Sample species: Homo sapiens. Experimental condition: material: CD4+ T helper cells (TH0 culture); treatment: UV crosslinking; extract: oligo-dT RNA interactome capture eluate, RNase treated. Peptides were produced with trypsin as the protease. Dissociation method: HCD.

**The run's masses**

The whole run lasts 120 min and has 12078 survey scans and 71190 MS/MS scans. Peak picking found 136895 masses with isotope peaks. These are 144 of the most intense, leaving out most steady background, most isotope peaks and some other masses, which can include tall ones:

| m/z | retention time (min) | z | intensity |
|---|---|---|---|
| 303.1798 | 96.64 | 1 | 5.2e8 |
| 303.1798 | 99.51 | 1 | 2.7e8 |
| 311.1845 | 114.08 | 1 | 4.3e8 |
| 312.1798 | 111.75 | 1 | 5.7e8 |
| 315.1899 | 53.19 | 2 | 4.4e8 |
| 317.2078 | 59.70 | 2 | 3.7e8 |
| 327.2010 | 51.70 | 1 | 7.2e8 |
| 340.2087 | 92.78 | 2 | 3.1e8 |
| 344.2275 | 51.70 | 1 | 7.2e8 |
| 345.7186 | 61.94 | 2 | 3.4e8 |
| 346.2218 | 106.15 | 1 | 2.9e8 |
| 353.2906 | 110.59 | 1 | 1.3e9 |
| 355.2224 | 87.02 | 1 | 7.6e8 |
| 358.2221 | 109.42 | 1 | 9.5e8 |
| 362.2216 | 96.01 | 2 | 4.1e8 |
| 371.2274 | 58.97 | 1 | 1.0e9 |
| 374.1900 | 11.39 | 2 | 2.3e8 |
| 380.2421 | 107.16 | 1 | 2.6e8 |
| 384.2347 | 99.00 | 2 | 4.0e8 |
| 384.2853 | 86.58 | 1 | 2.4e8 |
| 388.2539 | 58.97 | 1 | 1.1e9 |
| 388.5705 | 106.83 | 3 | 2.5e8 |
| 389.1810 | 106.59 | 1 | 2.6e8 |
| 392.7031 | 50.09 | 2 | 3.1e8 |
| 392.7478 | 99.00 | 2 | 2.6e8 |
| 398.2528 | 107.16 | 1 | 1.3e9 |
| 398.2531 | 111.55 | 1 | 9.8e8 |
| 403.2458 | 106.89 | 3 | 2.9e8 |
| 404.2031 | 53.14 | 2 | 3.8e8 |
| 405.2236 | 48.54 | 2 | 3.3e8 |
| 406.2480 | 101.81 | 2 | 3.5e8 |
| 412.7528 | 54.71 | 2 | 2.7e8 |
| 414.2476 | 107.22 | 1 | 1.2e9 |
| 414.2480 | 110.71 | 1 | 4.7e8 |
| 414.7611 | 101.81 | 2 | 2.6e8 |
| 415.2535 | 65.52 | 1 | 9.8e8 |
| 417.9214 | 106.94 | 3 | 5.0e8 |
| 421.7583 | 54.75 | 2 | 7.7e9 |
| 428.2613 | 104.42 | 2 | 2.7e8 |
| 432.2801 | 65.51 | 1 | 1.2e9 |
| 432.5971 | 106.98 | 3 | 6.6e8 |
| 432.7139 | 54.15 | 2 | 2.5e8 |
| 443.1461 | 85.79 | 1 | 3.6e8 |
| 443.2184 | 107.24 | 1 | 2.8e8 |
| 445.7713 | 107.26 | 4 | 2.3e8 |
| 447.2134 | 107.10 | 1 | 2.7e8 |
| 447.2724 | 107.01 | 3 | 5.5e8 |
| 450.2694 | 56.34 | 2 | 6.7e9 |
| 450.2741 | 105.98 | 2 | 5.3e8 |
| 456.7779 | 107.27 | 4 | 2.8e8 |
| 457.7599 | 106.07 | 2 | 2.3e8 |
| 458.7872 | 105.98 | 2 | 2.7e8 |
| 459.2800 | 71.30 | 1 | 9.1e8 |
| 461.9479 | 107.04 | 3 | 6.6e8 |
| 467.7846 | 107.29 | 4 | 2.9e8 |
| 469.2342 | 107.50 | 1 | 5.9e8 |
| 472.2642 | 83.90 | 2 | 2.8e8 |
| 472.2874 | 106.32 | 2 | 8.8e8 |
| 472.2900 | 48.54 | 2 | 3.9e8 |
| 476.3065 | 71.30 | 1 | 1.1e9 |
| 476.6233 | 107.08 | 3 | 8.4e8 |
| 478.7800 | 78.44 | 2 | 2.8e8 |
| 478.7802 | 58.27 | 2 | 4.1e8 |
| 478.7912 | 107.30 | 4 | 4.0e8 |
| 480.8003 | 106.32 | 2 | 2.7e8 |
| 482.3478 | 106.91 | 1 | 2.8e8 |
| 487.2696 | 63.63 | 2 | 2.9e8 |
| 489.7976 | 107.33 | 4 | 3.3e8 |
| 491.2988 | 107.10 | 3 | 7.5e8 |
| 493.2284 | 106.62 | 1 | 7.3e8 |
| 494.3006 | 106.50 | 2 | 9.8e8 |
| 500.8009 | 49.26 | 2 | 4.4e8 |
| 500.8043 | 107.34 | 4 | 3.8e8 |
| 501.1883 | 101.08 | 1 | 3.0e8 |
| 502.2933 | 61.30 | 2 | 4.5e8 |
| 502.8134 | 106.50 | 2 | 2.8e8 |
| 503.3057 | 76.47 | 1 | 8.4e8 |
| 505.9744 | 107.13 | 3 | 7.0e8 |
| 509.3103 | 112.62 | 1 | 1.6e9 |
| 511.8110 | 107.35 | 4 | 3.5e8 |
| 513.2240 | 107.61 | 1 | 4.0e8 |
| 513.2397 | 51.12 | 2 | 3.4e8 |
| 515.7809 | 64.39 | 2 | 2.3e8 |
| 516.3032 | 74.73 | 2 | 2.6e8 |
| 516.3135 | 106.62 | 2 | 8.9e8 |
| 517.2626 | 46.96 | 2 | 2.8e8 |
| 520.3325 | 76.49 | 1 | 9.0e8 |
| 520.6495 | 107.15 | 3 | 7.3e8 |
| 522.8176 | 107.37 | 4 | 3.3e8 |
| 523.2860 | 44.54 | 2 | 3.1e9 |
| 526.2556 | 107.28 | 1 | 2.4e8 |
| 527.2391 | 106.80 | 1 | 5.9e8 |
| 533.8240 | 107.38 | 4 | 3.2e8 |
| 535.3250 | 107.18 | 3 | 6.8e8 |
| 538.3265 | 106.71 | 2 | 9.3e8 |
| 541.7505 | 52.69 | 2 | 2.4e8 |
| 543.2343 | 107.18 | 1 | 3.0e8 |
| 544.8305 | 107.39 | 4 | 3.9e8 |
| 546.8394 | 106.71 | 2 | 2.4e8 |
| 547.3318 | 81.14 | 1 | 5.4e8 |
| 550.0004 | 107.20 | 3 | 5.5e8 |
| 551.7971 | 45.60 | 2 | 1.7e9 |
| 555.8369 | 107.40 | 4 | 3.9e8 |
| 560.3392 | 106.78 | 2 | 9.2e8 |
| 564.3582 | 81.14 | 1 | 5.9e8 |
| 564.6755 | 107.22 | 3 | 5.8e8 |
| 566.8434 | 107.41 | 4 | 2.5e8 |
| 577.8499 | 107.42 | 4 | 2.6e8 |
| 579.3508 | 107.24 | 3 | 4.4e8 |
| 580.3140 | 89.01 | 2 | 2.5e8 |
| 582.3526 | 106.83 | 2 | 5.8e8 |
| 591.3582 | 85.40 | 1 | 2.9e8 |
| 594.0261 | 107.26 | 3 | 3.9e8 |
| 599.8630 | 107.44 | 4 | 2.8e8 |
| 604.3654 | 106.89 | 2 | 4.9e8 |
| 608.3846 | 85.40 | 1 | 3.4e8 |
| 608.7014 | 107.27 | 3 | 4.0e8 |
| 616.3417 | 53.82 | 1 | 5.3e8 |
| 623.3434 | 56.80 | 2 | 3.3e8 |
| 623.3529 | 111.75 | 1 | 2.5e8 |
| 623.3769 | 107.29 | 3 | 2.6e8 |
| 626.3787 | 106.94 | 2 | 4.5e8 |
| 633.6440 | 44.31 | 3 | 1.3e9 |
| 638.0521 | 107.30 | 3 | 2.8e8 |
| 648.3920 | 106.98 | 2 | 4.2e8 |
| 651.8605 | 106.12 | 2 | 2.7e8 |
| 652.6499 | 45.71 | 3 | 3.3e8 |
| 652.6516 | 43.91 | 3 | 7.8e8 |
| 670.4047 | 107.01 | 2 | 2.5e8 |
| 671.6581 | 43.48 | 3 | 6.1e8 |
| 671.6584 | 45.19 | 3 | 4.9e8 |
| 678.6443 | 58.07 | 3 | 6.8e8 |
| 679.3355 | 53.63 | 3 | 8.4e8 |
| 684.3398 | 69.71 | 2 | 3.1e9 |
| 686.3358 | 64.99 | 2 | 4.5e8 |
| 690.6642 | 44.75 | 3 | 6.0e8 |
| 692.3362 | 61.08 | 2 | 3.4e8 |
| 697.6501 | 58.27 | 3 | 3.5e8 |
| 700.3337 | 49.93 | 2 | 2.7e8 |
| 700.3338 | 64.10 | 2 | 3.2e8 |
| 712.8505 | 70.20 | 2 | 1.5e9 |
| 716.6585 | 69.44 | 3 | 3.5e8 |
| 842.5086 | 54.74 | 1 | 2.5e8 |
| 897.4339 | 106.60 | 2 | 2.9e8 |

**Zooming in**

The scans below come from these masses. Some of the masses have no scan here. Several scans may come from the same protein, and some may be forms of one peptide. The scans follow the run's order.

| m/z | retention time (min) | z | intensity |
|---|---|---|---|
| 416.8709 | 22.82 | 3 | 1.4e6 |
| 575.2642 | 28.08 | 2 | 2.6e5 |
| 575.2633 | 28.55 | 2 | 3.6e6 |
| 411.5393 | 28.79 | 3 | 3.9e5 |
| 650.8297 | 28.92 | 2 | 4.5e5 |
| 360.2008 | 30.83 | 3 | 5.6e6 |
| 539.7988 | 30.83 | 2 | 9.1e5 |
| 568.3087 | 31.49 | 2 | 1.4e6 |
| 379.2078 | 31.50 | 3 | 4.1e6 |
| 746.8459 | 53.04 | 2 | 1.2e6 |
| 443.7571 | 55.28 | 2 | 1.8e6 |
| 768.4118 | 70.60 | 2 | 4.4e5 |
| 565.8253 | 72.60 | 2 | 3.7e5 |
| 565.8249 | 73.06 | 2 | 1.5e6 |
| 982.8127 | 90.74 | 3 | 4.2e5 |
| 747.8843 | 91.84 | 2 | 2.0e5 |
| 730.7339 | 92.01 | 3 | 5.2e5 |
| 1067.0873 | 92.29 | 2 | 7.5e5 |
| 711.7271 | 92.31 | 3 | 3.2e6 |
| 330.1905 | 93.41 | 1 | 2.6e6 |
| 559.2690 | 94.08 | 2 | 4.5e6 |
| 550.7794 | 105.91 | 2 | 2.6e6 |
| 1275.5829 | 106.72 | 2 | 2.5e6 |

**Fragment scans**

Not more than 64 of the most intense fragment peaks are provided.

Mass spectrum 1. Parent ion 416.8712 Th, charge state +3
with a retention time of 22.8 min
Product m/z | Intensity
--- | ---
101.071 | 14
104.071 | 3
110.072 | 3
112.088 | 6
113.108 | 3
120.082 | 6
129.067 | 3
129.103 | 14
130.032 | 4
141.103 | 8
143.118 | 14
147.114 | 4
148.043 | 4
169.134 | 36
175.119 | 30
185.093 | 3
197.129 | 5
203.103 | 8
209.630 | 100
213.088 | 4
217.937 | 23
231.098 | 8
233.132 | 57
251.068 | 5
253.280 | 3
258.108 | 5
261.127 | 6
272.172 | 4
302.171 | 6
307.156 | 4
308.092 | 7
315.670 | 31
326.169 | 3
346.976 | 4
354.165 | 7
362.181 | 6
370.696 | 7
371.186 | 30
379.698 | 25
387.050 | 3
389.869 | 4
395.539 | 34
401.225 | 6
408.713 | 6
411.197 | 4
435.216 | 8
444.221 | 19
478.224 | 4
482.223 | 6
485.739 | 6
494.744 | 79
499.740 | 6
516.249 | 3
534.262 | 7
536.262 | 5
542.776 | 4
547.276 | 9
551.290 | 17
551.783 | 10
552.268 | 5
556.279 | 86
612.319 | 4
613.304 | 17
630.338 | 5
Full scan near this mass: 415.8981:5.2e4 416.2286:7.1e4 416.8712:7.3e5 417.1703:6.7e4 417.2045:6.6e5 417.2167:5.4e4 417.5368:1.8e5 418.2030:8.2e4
Assignments:
175.119	y1 +R
209.630	y3 2+ +SR
630.338	y5 +PD
315.670	y5 2+
379.698	y6 2+ +Q
444.221	y7 2+ +E
494.744	y8 2+ +T
551.290	y9 2+ +I
261.127	b2 +M[Oxidation]I
401.225	y3-NH3
516.249	y4-NH3
612.319	y5-H2O
613.304	y5-NH3
307.156	y5-NH3 2+
370.696	y6-H2O 2+
371.186	y6-NH3 2+
435.216	y7-H2O 2+
485.739	y8-H2O 2+
542.776	y9-NH3 2+
197.129	b2-CH4SO
233.132	a2
395.539	parent-CH4SO 3+
411.197	parent-NH3 3+
185.093	int(PD-CO)
203.103	int(TE-CO)
213.088	int(PD)
231.098	int(TE)
258.108	int(EQ)
101.071	imm(Q)
112.088	imm(R-NH3)
Top candidate: M[Oxidation]ITEQPDSRR
Confidence: 99%

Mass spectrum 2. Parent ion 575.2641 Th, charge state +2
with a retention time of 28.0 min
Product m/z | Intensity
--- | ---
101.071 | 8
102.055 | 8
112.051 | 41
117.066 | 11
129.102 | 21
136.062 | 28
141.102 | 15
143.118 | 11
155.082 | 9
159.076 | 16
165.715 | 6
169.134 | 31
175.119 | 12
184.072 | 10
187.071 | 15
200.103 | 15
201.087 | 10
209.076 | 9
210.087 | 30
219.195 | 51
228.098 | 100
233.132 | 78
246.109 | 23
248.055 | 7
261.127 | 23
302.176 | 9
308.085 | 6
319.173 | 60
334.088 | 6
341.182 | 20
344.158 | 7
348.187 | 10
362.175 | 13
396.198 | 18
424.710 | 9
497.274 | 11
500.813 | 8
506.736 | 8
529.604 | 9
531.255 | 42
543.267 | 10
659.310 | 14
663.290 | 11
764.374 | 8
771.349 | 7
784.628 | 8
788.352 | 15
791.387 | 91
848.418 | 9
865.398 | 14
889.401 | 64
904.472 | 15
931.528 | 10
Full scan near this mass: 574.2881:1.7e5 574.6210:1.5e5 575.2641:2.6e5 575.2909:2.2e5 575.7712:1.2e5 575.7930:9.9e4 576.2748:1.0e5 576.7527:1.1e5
Assignments: nothing assigned
Top candidate: no reliable match

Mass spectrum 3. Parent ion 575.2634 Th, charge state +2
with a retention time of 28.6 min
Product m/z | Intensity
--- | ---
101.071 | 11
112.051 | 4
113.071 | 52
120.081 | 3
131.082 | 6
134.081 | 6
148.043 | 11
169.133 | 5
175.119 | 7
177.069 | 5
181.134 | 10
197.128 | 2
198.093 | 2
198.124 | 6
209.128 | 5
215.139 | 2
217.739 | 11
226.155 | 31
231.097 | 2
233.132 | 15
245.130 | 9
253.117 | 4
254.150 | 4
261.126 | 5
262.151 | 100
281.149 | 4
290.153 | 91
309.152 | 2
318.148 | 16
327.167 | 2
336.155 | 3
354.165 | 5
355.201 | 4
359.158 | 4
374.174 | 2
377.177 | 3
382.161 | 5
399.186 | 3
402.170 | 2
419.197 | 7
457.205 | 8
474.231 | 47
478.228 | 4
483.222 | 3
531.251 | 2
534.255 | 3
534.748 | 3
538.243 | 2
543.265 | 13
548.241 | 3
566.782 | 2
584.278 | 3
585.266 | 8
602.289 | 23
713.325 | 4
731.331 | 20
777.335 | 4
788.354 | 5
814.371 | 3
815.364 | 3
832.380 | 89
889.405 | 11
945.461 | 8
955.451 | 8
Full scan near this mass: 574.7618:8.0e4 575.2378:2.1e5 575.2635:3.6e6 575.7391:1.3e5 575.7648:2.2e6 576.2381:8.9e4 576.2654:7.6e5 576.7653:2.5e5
Assignments:
175.119	y1 +R
262.151	y2 +S
377.177	y3 +D
474.231	y4 +P
602.289	y5 +Q
731.331	y6 +E
832.380	y7 +T
945.461	y8 +I
318.148	b2 +[Carbamidomethyl]-M[Oxidation]I
419.197	b3 +T
548.241	b4 +E
457.205	y4-NH3
584.278	y5-H2O
585.266	y5-NH3
713.325	y6-H2O
814.371	y7-H2O
254.150	b2-CH4SO
177.069	a1
290.153	a2
543.265	parent-CH4SO 2+
197.128	int(IT-H2O)
215.139	int(IT)
231.097	int(TE)
359.158	int(TEQ)
101.071	imm(Q)
Top candidate: [Carbamidomethyl]-M[Oxidation]ITEQPDSR
Confidence: 90%

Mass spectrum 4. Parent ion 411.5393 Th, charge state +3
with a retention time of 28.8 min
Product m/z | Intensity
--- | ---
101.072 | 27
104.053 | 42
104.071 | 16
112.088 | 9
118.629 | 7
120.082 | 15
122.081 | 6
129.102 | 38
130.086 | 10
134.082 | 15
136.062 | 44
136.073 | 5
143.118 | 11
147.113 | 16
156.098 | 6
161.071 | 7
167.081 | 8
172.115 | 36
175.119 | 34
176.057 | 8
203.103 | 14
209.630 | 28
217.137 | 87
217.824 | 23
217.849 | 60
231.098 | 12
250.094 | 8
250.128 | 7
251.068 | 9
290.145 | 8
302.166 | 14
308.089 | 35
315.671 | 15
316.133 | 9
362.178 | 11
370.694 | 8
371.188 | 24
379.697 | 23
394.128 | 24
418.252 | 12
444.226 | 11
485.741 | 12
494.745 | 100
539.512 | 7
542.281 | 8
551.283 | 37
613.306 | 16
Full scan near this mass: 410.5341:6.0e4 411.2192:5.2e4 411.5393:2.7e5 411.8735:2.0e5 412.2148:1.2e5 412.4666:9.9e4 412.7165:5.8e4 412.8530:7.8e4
Relative to scan 1, this peptide measures about 16.00 Da lighter. Shared peaks include that scan's y1, y3 2+, y5 2+, y6 2+, y7 2+, y8 2+ and y9 2+.
Assignments:
175.119	y1 +R
418.252	y3 +SR
209.630	y3 2+
315.671	y5 2+ +PD
379.697	y6 2+ +Q
444.226	y7 2+ +E
494.745	y8 2+ +T
551.283	y9 2+ +I
613.306	y5-NH3
370.694	y6-H2O 2+
371.188	y6-NH3 2+
485.741	y8-H2O 2+
542.281	y9-H2O 2+
217.137	a2
203.103	int(TE-CO)
231.098	int(TE)
101.072	imm(Q)
104.053	imm(M)
112.088	imm(R-NH3)
Top candidate: MITEQPDSRR
Confidence: 99%

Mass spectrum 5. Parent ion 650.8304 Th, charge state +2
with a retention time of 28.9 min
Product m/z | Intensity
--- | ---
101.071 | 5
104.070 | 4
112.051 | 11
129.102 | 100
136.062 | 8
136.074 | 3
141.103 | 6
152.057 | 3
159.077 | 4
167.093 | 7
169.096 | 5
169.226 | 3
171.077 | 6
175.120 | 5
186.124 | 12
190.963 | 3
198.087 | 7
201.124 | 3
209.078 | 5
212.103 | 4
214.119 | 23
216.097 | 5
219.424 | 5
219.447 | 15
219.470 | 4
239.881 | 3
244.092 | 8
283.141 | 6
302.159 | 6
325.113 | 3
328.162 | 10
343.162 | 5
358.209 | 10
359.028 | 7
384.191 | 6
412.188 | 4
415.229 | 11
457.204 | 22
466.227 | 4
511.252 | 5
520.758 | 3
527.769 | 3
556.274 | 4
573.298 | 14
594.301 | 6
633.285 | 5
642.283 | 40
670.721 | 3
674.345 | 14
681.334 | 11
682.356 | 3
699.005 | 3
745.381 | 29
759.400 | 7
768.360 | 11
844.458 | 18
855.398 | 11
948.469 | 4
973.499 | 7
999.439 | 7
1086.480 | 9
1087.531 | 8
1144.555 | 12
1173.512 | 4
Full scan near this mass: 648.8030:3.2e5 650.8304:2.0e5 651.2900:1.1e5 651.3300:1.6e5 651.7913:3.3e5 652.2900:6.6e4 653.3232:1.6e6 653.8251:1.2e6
Assignments:
358.209	y3 +PNK
415.229	y4 +G
573.298	y6 +GT
674.345	y7 +T
745.381	y8 +A
844.458	y9 +V
973.499	y10 +E
1087.531	y11 +N
1144.555	y12 +G
214.119	b2 +[Carbamidomethyl]-VG
328.162	b3 +N
457.204	b4 +E
556.274	b5 +V
768.360	b8-NH3
129.102	a1
186.124	a2
159.077	int(TG)
198.087	int(GTG-H2O)
212.103	int(PN)
216.097	int(GTG)
244.092	int(NE)
343.162	int(NEV)
Top candidate: [Carbamidomethyl]-VGNEVATGTGPNK
Confidence: 85%

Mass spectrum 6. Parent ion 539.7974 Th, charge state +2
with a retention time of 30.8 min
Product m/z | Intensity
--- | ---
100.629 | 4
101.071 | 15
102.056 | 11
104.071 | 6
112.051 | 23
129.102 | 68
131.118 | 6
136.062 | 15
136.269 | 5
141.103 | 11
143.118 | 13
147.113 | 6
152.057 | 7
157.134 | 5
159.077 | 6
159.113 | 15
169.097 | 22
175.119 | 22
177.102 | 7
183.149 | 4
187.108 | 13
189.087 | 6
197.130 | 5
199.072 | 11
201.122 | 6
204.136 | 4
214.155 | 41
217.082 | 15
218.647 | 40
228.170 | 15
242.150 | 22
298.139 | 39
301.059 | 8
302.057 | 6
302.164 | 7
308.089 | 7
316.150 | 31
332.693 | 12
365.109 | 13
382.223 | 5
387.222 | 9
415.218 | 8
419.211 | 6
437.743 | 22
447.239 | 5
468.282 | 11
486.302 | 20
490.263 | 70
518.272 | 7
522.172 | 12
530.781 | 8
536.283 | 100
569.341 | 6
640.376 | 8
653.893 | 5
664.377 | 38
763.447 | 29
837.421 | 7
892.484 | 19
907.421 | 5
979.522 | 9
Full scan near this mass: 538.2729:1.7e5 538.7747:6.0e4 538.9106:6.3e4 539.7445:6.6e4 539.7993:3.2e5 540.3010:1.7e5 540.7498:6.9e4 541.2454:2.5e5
Assignments:
175.119	y1 +R
536.283	y4 +PTY
664.377	y5 +K
332.693	y5 2+
763.447	y6 +V
382.223	y6 2+
892.484	y7 +E
979.522	y8 +S
490.263	y8 2+
187.108	b2 +VS
316.150	b3 +E
415.218	b4 +V
518.272	y4-H2O
437.743	y7-H2O 2+
169.097	b2-H2O
298.139	b3-H2O
159.113	a2
387.222	a4
189.087	int(SE-CO)
199.072	int(SE-H2O)
217.082	int(SE)
228.170	int(VK)
102.056	imm(E)
Top candidate: VSEVKPTYR
Confidence: 99%

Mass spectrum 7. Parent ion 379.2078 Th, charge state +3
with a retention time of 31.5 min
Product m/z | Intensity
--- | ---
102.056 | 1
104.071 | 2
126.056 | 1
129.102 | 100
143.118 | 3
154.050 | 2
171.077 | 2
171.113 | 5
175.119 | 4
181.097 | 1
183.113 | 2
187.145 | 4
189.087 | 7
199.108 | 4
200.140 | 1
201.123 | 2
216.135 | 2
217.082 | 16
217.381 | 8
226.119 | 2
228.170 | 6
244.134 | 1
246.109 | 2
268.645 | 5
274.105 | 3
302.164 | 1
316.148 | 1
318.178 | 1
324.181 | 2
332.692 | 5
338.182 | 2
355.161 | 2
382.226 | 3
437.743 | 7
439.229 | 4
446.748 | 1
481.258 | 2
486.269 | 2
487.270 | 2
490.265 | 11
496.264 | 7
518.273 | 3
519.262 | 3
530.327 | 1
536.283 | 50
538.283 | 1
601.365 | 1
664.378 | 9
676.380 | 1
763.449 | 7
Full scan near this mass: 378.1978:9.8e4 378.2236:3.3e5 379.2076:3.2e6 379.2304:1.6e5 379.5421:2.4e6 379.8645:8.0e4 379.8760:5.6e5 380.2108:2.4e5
Relative to scan 6, this peptide measures about 57.02 Da heavier. The peaks in common include that scan's y1, y4, y5, y5 2+, y6, y6 2+ and y8 2+.
Assignments:
175.119	y1 +R
338.182	y2 +Y
439.229	y3 +T
536.283	y4 +P
268.645	y4 2+
664.378	y5 +K
332.692	y5 2+
763.449	y6 +V
382.226	y6 2+
446.748	y7 2+ +E
490.265	y8 2+ +S
481.258	b8 2+
518.273	y4-H2O
519.262	y4-NH3
324.181	y5-NH3 2+
437.743	y7-H2O 2+
226.119	b2-H2O
355.161	b3-H2O
129.102	a1
216.135	a2
171.113	int(PT-CO)
181.097	int(PT-H2O)
189.087	int(SE-CO)
199.108	int(PT)
217.082	int(SE)
228.170	int(VK)
316.148	int(SEV)
102.056	imm(E)
Top candidate: [Carbamidomethyl]-VSEVKPTYR
Confidence: 90%

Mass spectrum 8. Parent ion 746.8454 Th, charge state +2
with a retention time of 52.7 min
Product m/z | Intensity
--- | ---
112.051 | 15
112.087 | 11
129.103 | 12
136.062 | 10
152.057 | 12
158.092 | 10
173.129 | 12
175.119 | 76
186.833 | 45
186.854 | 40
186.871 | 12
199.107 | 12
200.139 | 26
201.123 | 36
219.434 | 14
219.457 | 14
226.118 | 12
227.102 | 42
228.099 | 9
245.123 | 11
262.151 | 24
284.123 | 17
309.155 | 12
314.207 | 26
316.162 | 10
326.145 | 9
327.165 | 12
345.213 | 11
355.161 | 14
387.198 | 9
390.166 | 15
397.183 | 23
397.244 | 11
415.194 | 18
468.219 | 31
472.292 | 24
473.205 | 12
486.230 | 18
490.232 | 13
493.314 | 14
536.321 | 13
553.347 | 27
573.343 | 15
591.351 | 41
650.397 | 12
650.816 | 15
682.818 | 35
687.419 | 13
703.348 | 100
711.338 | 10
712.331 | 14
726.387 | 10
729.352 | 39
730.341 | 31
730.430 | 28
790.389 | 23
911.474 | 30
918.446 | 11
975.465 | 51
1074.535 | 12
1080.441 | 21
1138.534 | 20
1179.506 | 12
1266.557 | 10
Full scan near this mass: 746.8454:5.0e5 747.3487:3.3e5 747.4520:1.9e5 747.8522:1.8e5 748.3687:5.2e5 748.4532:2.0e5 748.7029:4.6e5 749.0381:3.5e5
Assignments:
175.119	y1 +R
262.151	y2 +S
472.292	y4 +PI
790.389	y7 +GM[Oxidation]N
918.446	y8 +Q
975.465	y9 +G
1138.534	y10 +Y
682.818	y12 2+ +PE
226.118	b3 +AGP
355.161	b4 +E
158.092	y1-NH3
245.123	y2-NH3
726.387	y7-CH4SO
911.474	y9-CH4SO
1074.535	y10-CH4SO
650.816	y12-CH4SO 2+
327.165	a4
284.123	int(GPE)
390.166	int(PEY)
112.087	imm(R-NH3)
Top candidate: AGPEYGQGM[Oxidation]NPISR
Confidence: 99%

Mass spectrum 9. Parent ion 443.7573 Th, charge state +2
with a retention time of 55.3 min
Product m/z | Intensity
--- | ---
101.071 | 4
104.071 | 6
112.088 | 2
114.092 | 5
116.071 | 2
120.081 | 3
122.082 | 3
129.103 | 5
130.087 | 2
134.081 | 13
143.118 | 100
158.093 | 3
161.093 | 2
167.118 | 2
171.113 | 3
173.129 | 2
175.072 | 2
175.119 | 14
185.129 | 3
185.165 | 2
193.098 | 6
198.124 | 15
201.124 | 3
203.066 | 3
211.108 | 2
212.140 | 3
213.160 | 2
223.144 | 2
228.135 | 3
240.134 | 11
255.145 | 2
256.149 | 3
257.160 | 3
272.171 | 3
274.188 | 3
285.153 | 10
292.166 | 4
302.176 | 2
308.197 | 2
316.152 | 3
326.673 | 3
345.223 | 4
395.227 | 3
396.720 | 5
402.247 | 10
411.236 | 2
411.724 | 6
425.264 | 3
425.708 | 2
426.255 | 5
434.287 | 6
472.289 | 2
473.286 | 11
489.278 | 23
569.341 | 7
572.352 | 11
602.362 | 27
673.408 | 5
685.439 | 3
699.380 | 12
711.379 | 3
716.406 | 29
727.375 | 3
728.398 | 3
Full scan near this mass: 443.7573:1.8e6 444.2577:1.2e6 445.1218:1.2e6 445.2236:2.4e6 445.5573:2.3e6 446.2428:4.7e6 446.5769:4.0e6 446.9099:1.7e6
Assignments:
175.119	y1 +R
274.188	y2 +V
402.247	y3 +Q
489.278	y4 +S
602.362	y5 +L
716.406	y6 +N
171.113	b1 +[Carbamidomethyl]-L
285.153	b2 +N
158.093	y1-NH3
699.380	y6-NH3
143.118	a1
257.160	a2
173.129	int(LS-CO)
201.124	int(LS)
228.135	int(NL)
101.071	imm(Q)
112.088	imm(R-NH3)
Top candidate: [Carbamidomethyl]-LNLSQVR
Confidence: 90%

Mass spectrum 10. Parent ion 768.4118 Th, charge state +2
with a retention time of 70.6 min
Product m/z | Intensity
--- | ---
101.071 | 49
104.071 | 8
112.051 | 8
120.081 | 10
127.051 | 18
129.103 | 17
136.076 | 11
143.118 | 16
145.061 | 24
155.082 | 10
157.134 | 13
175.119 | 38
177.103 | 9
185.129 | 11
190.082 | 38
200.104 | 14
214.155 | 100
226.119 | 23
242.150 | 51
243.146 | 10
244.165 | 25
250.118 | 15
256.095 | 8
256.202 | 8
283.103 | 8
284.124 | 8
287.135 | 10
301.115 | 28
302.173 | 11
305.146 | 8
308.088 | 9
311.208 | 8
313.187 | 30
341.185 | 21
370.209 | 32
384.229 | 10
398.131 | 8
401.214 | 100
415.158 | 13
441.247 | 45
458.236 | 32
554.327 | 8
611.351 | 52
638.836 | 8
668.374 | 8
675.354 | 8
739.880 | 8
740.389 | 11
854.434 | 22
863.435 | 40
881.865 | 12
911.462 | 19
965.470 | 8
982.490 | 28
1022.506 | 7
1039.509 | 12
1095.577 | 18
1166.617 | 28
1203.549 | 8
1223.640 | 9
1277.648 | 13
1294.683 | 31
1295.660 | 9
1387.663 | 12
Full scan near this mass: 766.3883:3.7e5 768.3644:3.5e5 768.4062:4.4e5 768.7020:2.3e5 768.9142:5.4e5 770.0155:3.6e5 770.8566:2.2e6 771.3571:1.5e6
Assignments:
175.119	y1 +R
401.214	y3 +PE
611.351	y5 +PI
740.389	y6 +E
854.434	y7 +N
982.490	y8 +Q
1095.577	y9 +L
1166.617	y10 +A
1294.683	y11 +Q
242.150	b2 +[Carbamidomethyl]-AL
370.209	b3 +Q
441.247	b4 +A
554.327	b5 +L
287.135	y2-NH3
965.470	y8-NH3
1277.648	y11-NH3
638.836	y11-H2O 2+
101.071	a1
214.155	a2
157.134	int(AL-CO)
185.129	int(AL)
200.104	int(QA)
313.187	int(LQA)
Top candidate: [Carbamidomethyl]-ALQALQNEPIPER
Confidence: 70%

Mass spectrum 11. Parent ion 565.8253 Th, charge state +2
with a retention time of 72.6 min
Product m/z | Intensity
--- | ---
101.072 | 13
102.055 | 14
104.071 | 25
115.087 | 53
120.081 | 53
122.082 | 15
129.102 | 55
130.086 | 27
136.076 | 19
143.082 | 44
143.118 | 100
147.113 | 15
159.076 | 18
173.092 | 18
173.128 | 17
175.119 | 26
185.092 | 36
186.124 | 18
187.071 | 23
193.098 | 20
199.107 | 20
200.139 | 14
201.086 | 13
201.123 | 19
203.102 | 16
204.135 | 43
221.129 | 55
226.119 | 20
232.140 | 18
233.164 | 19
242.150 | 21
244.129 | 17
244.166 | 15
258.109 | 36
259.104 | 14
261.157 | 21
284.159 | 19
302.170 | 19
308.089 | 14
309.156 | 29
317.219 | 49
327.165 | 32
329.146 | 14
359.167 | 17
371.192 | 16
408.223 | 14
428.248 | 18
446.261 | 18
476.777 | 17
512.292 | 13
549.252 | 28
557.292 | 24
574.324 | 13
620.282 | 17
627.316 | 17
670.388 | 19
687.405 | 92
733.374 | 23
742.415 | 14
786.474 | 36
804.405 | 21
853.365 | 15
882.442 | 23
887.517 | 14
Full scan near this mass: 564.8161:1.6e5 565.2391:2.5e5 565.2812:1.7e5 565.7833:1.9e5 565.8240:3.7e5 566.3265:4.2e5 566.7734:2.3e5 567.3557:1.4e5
Assignments:
147.113	y1 +K
446.261	y3 +E[Carbamidomethyl]L
574.324	y4 +Q
687.405	y5 +L
786.474	y6 +V
887.517	y7 +T
143.082	b2 +AA
244.129	b3 +T
129.102	y1-H2O
130.086	y1-NH3
428.248	y3-H2O
557.292	y4-NH3
226.119	b3-H2O
327.165	b4-H2O
115.087	a2
284.159	int(TTV-H2O)
302.170	int(TTV)
101.072	imm(Q)
Top candidate: AATTVLQE[Carbamidomethyl]LK
Confidence: 35%

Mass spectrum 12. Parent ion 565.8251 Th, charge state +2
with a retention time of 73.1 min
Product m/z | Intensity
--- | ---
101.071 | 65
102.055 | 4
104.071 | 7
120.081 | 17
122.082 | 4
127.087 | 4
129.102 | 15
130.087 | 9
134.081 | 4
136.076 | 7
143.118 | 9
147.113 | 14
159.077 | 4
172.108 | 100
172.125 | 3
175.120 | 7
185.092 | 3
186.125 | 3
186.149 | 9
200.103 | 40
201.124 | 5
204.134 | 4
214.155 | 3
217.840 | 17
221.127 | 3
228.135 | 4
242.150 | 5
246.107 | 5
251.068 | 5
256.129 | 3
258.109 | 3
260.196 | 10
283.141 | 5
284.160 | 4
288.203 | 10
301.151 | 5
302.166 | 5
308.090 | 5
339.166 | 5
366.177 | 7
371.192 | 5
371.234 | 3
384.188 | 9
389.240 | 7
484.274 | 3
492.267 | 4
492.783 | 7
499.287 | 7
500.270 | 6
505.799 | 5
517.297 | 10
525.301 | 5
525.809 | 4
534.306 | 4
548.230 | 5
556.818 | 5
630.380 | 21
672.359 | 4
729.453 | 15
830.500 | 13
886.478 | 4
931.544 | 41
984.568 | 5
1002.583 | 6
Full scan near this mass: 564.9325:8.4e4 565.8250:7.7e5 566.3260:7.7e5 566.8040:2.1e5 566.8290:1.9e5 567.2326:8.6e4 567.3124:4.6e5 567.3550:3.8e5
Assignments:
147.113	y1 +K
260.196	y2 +L
389.240	y3 +E
517.297	y4 +Q
630.380	y5 +L
729.453	y6 +V
830.500	y7 +T
931.544	y8 +T
1002.583	y9 +A
200.103	b2 +[Carbamidomethyl]-AA
301.151	b3 +T
129.102	y1-H2O
130.087	y1-NH3
371.234	y3-H2O
499.287	y4-H2O
500.270	y4-NH3
984.568	y9-H2O
283.141	b3-H2O
384.188	b4-H2O
101.071	a1
172.108	a2
556.818	parent-H2O 2+
201.124	int(TV)
214.155	int(LQ-CO)
242.150	int(LQ)
258.109	int(QE)
371.192	int(LQE)
484.274	int(LQEL)
102.055	imm(E)
Top candidate: [Carbamidomethyl]-AATTVLQELK
Confidence: 80%

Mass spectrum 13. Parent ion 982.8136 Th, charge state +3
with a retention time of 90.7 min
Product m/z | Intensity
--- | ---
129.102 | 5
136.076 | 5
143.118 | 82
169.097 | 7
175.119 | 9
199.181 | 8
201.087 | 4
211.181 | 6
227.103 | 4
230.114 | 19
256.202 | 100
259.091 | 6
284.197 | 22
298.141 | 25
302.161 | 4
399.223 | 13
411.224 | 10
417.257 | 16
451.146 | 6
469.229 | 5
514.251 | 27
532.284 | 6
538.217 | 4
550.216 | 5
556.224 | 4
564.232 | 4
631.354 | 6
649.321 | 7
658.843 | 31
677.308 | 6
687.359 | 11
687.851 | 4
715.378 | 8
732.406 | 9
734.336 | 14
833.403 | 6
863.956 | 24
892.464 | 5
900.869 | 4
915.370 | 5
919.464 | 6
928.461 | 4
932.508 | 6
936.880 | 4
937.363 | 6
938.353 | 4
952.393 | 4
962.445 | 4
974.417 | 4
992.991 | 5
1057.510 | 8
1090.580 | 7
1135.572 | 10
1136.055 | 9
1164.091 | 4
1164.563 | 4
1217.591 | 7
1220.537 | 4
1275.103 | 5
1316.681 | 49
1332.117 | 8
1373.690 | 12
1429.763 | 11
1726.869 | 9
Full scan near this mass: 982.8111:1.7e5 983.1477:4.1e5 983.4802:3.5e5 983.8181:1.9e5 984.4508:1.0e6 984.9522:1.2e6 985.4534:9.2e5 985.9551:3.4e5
Assignments:
175.119	y1 +R
417.257	y3 +NK
532.284	y4 +D
631.354	y5 +V
732.406	y6 +T
932.508	y8 +SL
1090.580	y10 +GT
1316.681	y12 +PE
658.843	y12 2+
1429.763	y13 +L
715.378	y13 2+
1726.869	y16 +PAE
863.956	y16 2+
928.461	y17 2+ +E
992.991	y18 2+ +E
1057.510	y19 2+ +E
1135.572	y21 2+ +GV
1332.117	y24 2+ +DDY
284.197	b2 +[Carbamidomethyl]-LI
399.223	b3 +D
514.251	b4 +D
677.308	b5 +Y
734.336	b6 +G
833.403	b7 +V
962.445	b8 +E
1220.537	b10 +EE
919.464	y17-H2O 2+
143.118	a1
256.202	a2
649.321	a5
169.097	int(PA)
201.087	int(AE)
227.103	int(EP)
259.091	int(EE)
298.141	int(EPA)
411.224	int(PAEL)
451.146	int(DDYG)
469.229	int(ELPE)
136.076	imm(Y)
Top candidate: [Carbamidomethyl]-LIDDYGVEEEPAELPEGTSLTVDNKR
Confidence: 75%

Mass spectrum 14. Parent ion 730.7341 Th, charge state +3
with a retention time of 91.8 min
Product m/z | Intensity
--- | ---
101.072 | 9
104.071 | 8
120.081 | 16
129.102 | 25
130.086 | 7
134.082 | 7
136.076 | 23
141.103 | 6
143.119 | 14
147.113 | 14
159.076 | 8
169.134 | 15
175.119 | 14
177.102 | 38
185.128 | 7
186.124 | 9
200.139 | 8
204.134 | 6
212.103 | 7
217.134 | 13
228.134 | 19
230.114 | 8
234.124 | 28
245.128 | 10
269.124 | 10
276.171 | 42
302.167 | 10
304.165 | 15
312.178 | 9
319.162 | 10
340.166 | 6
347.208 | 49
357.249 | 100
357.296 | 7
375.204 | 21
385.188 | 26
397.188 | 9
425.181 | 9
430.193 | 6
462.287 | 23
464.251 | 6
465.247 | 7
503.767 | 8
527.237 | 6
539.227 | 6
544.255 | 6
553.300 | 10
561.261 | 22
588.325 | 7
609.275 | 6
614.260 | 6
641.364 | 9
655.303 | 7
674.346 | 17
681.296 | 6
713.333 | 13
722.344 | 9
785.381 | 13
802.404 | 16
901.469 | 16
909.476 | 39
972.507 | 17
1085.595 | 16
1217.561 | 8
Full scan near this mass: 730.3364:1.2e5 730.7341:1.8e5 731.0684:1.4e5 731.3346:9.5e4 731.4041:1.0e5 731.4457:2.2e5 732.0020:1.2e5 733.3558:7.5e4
Assignments:
147.113	y1 +K
319.162	y2 +D[Carbamidomethyl]
561.261	y4 +NQ
674.346	y5 +I
802.404	y6 +Q
901.469	y7 +V
972.507	y8 +A
1085.595	y9 +L
228.134	b3 +LGG
641.364	b7
909.476	b10 +PGN
129.102	y1-H2O
130.086	y1-NH3
430.193	y3-NH3
785.381	y6-NH3
553.300	b6-NH3
143.119	a2
200.139	a3
269.124	int(PGN)
465.247	int(PGNPV)
101.072	imm(Q)
Top candidate: LGGLTQAPGNPVLAVQINQD[Carbamidomethyl]K
Confidence: 75%

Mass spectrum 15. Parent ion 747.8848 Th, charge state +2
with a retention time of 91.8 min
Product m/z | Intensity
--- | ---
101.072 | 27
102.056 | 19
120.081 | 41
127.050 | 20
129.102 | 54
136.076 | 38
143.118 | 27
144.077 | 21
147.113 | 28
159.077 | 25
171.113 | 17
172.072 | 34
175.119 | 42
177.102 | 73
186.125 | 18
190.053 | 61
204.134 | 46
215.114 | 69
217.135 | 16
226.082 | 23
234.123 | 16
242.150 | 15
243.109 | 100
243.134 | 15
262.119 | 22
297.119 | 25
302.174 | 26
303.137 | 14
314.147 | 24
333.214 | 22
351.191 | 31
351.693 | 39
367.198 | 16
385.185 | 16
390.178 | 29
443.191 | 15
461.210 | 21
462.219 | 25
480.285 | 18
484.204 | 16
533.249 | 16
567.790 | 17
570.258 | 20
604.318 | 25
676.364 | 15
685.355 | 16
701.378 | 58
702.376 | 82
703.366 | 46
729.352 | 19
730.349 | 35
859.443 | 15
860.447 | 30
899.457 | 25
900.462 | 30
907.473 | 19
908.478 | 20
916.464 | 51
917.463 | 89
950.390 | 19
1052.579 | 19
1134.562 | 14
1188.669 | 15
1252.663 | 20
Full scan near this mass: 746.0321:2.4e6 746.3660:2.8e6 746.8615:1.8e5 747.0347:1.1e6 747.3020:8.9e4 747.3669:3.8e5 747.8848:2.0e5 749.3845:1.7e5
Assignments:
147.113	y1 +K
367.198	y3 +GY
480.285	y4 +L
1052.579	y9
1252.663	y11 +AE
172.072	b1 +[Carbamidomethyl]-N
243.109	b2 +A
314.147	b3 +A
443.191	b4 +E
129.102	y1-H2O
1188.669	y11-CH4SO
226.082	b2-NH3
297.119	b3-NH3
144.077	a1
215.114	a2
461.210	int(EAM[Oxidation]L)
101.072	imm(Q)
102.056	imm(E)
136.076	imm(Y)
Top candidate: [Carbamidomethyl]-NAAEAM[Oxidation]LLQLGYK
Confidence: 80%

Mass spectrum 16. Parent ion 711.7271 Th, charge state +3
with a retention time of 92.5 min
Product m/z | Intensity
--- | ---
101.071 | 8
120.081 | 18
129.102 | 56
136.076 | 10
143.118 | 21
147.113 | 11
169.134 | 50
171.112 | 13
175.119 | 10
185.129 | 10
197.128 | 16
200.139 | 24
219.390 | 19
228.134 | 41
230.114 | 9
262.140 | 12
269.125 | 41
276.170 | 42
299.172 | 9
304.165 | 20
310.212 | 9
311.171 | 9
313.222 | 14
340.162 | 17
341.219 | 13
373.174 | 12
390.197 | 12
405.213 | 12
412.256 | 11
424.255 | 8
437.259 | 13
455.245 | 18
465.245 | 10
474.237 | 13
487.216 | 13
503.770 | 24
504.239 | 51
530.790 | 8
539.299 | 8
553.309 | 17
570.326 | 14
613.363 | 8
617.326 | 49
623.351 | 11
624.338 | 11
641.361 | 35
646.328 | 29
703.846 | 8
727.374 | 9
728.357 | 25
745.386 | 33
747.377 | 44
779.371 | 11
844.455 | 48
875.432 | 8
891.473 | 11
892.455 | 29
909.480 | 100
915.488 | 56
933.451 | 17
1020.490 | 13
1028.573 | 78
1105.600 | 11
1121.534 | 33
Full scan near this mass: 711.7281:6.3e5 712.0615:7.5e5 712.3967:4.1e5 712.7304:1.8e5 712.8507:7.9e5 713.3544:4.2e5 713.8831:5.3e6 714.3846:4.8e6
Assignments:
147.113	y1 +K
262.140	y2 +D
390.197	y3 +Q
504.239	y4 +N
617.326	y5 +I
745.386	y6 +Q
844.455	y7 +V
915.488	y8 +A
1028.573	y9 +L
171.112	b2 +LG
228.134	b3 +G
341.219	b4 +L
570.326	b6 +TQ
641.361	b7 +A
909.480	b10 +PGN
1105.600	b12 +PV
129.102	y1-H2O
373.174	y3-NH3
487.216	y4-NH3
727.374	y6-H2O
728.357	y6-NH3
424.255	b5-H2O
623.351	b7-H2O
624.338	b7-NH3
891.473	b10-H2O
892.455	b10-NH3
143.118	a2
200.139	a3
313.222	a4
613.363	a7
169.134	int(PV-CO)
185.129	int(LA)
197.128	int(PV)
230.114	int(TQ)
269.125	int(PGN)
299.172	int(AVQ)
310.212	int(PVL)
311.171	int(NPV)
340.162	int(APGN)
412.256	int(LAVQ)
465.245	int(PGNPV)
101.071	imm(Q)
Top candidate: LGGLTQAPGNPVLAVQINQDK
Confidence: 99%

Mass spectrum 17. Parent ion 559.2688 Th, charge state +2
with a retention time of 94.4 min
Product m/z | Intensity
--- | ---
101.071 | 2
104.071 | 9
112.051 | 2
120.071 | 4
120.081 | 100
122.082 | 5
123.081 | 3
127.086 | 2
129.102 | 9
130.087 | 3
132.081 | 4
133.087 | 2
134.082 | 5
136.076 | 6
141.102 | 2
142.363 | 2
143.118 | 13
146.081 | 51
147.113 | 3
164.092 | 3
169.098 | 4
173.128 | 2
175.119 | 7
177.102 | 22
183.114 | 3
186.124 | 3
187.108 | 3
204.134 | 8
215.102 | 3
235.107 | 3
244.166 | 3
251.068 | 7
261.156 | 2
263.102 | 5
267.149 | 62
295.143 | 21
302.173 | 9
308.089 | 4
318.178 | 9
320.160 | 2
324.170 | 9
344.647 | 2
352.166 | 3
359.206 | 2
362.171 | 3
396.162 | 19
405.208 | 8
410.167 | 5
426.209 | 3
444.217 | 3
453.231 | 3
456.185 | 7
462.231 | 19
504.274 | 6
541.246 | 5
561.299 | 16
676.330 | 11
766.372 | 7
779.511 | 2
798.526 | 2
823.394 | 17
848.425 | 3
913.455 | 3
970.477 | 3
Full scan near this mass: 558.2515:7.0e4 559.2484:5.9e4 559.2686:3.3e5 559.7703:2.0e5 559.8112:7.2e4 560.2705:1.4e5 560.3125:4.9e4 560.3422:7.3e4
Assignments:
204.134	y1 +K[Carbamidomethyl]
318.178	y2 +N
405.208	y3 +S
462.231	y4 +G
561.299	y5 +V
676.330	y6 +D
823.394	y7 +F
295.143	b2 +FF
186.124	y1-H2O
187.108	y1-NH3
444.217	y4-H2O
267.149	a2
215.102	int(DV)
235.107	int(FD-CO)
263.102	int(FD)
362.171	int(FDV)
120.081	imm(F)
Top candidate: FFFDVGSNK[Carbamidomethyl]
Confidence: 50%

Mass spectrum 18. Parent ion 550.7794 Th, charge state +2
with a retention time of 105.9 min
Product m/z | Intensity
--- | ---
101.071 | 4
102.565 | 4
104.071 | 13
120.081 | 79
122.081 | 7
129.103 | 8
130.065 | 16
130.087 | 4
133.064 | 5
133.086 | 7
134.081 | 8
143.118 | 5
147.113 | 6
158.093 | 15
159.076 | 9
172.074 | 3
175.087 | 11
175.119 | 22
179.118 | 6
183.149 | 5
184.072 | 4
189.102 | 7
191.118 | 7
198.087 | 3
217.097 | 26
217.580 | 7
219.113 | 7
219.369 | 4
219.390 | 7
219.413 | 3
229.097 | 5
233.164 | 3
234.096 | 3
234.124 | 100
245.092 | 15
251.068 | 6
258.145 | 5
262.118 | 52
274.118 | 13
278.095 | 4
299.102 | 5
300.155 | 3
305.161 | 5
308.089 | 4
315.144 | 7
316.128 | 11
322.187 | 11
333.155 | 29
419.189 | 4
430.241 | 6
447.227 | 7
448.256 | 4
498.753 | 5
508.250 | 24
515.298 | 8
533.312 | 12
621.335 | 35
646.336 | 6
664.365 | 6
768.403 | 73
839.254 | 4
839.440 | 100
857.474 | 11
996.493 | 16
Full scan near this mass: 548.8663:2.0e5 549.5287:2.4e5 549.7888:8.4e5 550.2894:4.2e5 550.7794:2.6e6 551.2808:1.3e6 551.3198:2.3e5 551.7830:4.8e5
Assignments:
175.119	y1 +R
322.187	y2 +F
508.250	y3 +E[Carbamidomethyl]
621.335	y4 +L
768.403	y5 +F
839.440	y6 +A
262.118	b2 +NF
333.155	b3 +A
158.093	y1-NH3
245.092	b2-NH3
315.144	b3-H2O
316.128	b3-NH3
234.124	a2
305.161	a3
191.118	int(FA-CO)
219.113	int(FA)
300.155	int(LE[Carbamidomethyl])
447.227	int(FLE[Carbamidomethyl])
120.081	imm(F)
Top candidate: NFAFLE[Carbamidomethyl]FR
Confidence: 90%

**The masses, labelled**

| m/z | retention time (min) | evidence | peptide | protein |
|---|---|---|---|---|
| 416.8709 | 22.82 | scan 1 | M[Oxidation]ITEQPDSRR | TIAL1 |
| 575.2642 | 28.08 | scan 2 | unknown | - |
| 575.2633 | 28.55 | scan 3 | [Carbamidomethyl]-M[Oxidation]ITEQPDSR | TIAL1 |
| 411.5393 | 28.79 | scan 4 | MITEQPDSRR | TIAL1 |
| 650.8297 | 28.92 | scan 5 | [Carbamidomethyl]-VGNEVATGTGPNK | STAU2 |
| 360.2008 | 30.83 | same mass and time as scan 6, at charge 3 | VSEVKPTYR | PURA |
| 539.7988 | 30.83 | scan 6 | VSEVKPTYR | PURA |
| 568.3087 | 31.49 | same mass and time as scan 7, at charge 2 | [Carbamidomethyl]-VSEVKPTYR | PURA |
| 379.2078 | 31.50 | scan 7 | [Carbamidomethyl]-VSEVKPTYR | PURA |
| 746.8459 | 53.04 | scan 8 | AGPEYGQGM[Oxidation]NPISR | STAU2 |
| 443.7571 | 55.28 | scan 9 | [Carbamidomethyl]-LNLSQVR | DDX1 |
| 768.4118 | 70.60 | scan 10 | [Carbamidomethyl]-ALQALQNEPIPER (uncertain) | STAU2, if the peptide is right |
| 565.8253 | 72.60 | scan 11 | AATTVLQE[Carbamidomethyl]LK (only a guess) | STAU2, if the peptide is right |
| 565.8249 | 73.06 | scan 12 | [Carbamidomethyl]-AATTVLQELK (uncertain) | STAU2, if the peptide is right |
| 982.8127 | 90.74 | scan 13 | [Carbamidomethyl]-LIDDYGVEEEPAELPEGTSLTVDNKR (uncertain) | PURA, if the peptide is right |
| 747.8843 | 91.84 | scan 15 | [Carbamidomethyl]-NAAEAM[Oxidation]LLQLGYK (uncertain) | STAU2, if the peptide is right |
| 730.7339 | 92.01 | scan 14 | LGGLTQAPGNPVLAVQINQD[Carbamidomethyl]K (uncertain) | U2AF2, if the peptide is right |
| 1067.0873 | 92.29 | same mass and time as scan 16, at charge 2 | LGGLTQAPGNPVLAVQINQDK | U2AF2 |
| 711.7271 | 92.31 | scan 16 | LGGLTQAPGNPVLAVQINQDK | U2AF2 |
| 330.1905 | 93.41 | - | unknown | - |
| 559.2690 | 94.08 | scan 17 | FFFDVGSNK[Carbamidomethyl] (uncertain) | PURA, if the peptide is right |
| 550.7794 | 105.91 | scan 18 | NFAFLE[Carbamidomethyl]FR | U2AF2 |
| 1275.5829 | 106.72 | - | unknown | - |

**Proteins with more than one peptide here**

- Scans 1, 3 and 4: 2 peptides of Isoform 2 of Nucleolysin TIAR (TIAL1, Q01085-2). These scans cover residues 40-49 of its 392 residues.
- Scans 5 and 8: 2 peptides of Double-stranded RNA-binding protein Staufen homolog 2 (STAU2, Q9NUL3). These scans cover residues 298-311 and 346-358 of its 570 residues. Scans 10, 11, 12 and 15 may belong here too.
- Scans 16 and 18: 2 peptides of Splicing factor U2AF 65 kDa subunit (U2AF2, P26368). These scans cover residues 175-203 of its 475 residues. Scan 14 may belong here too.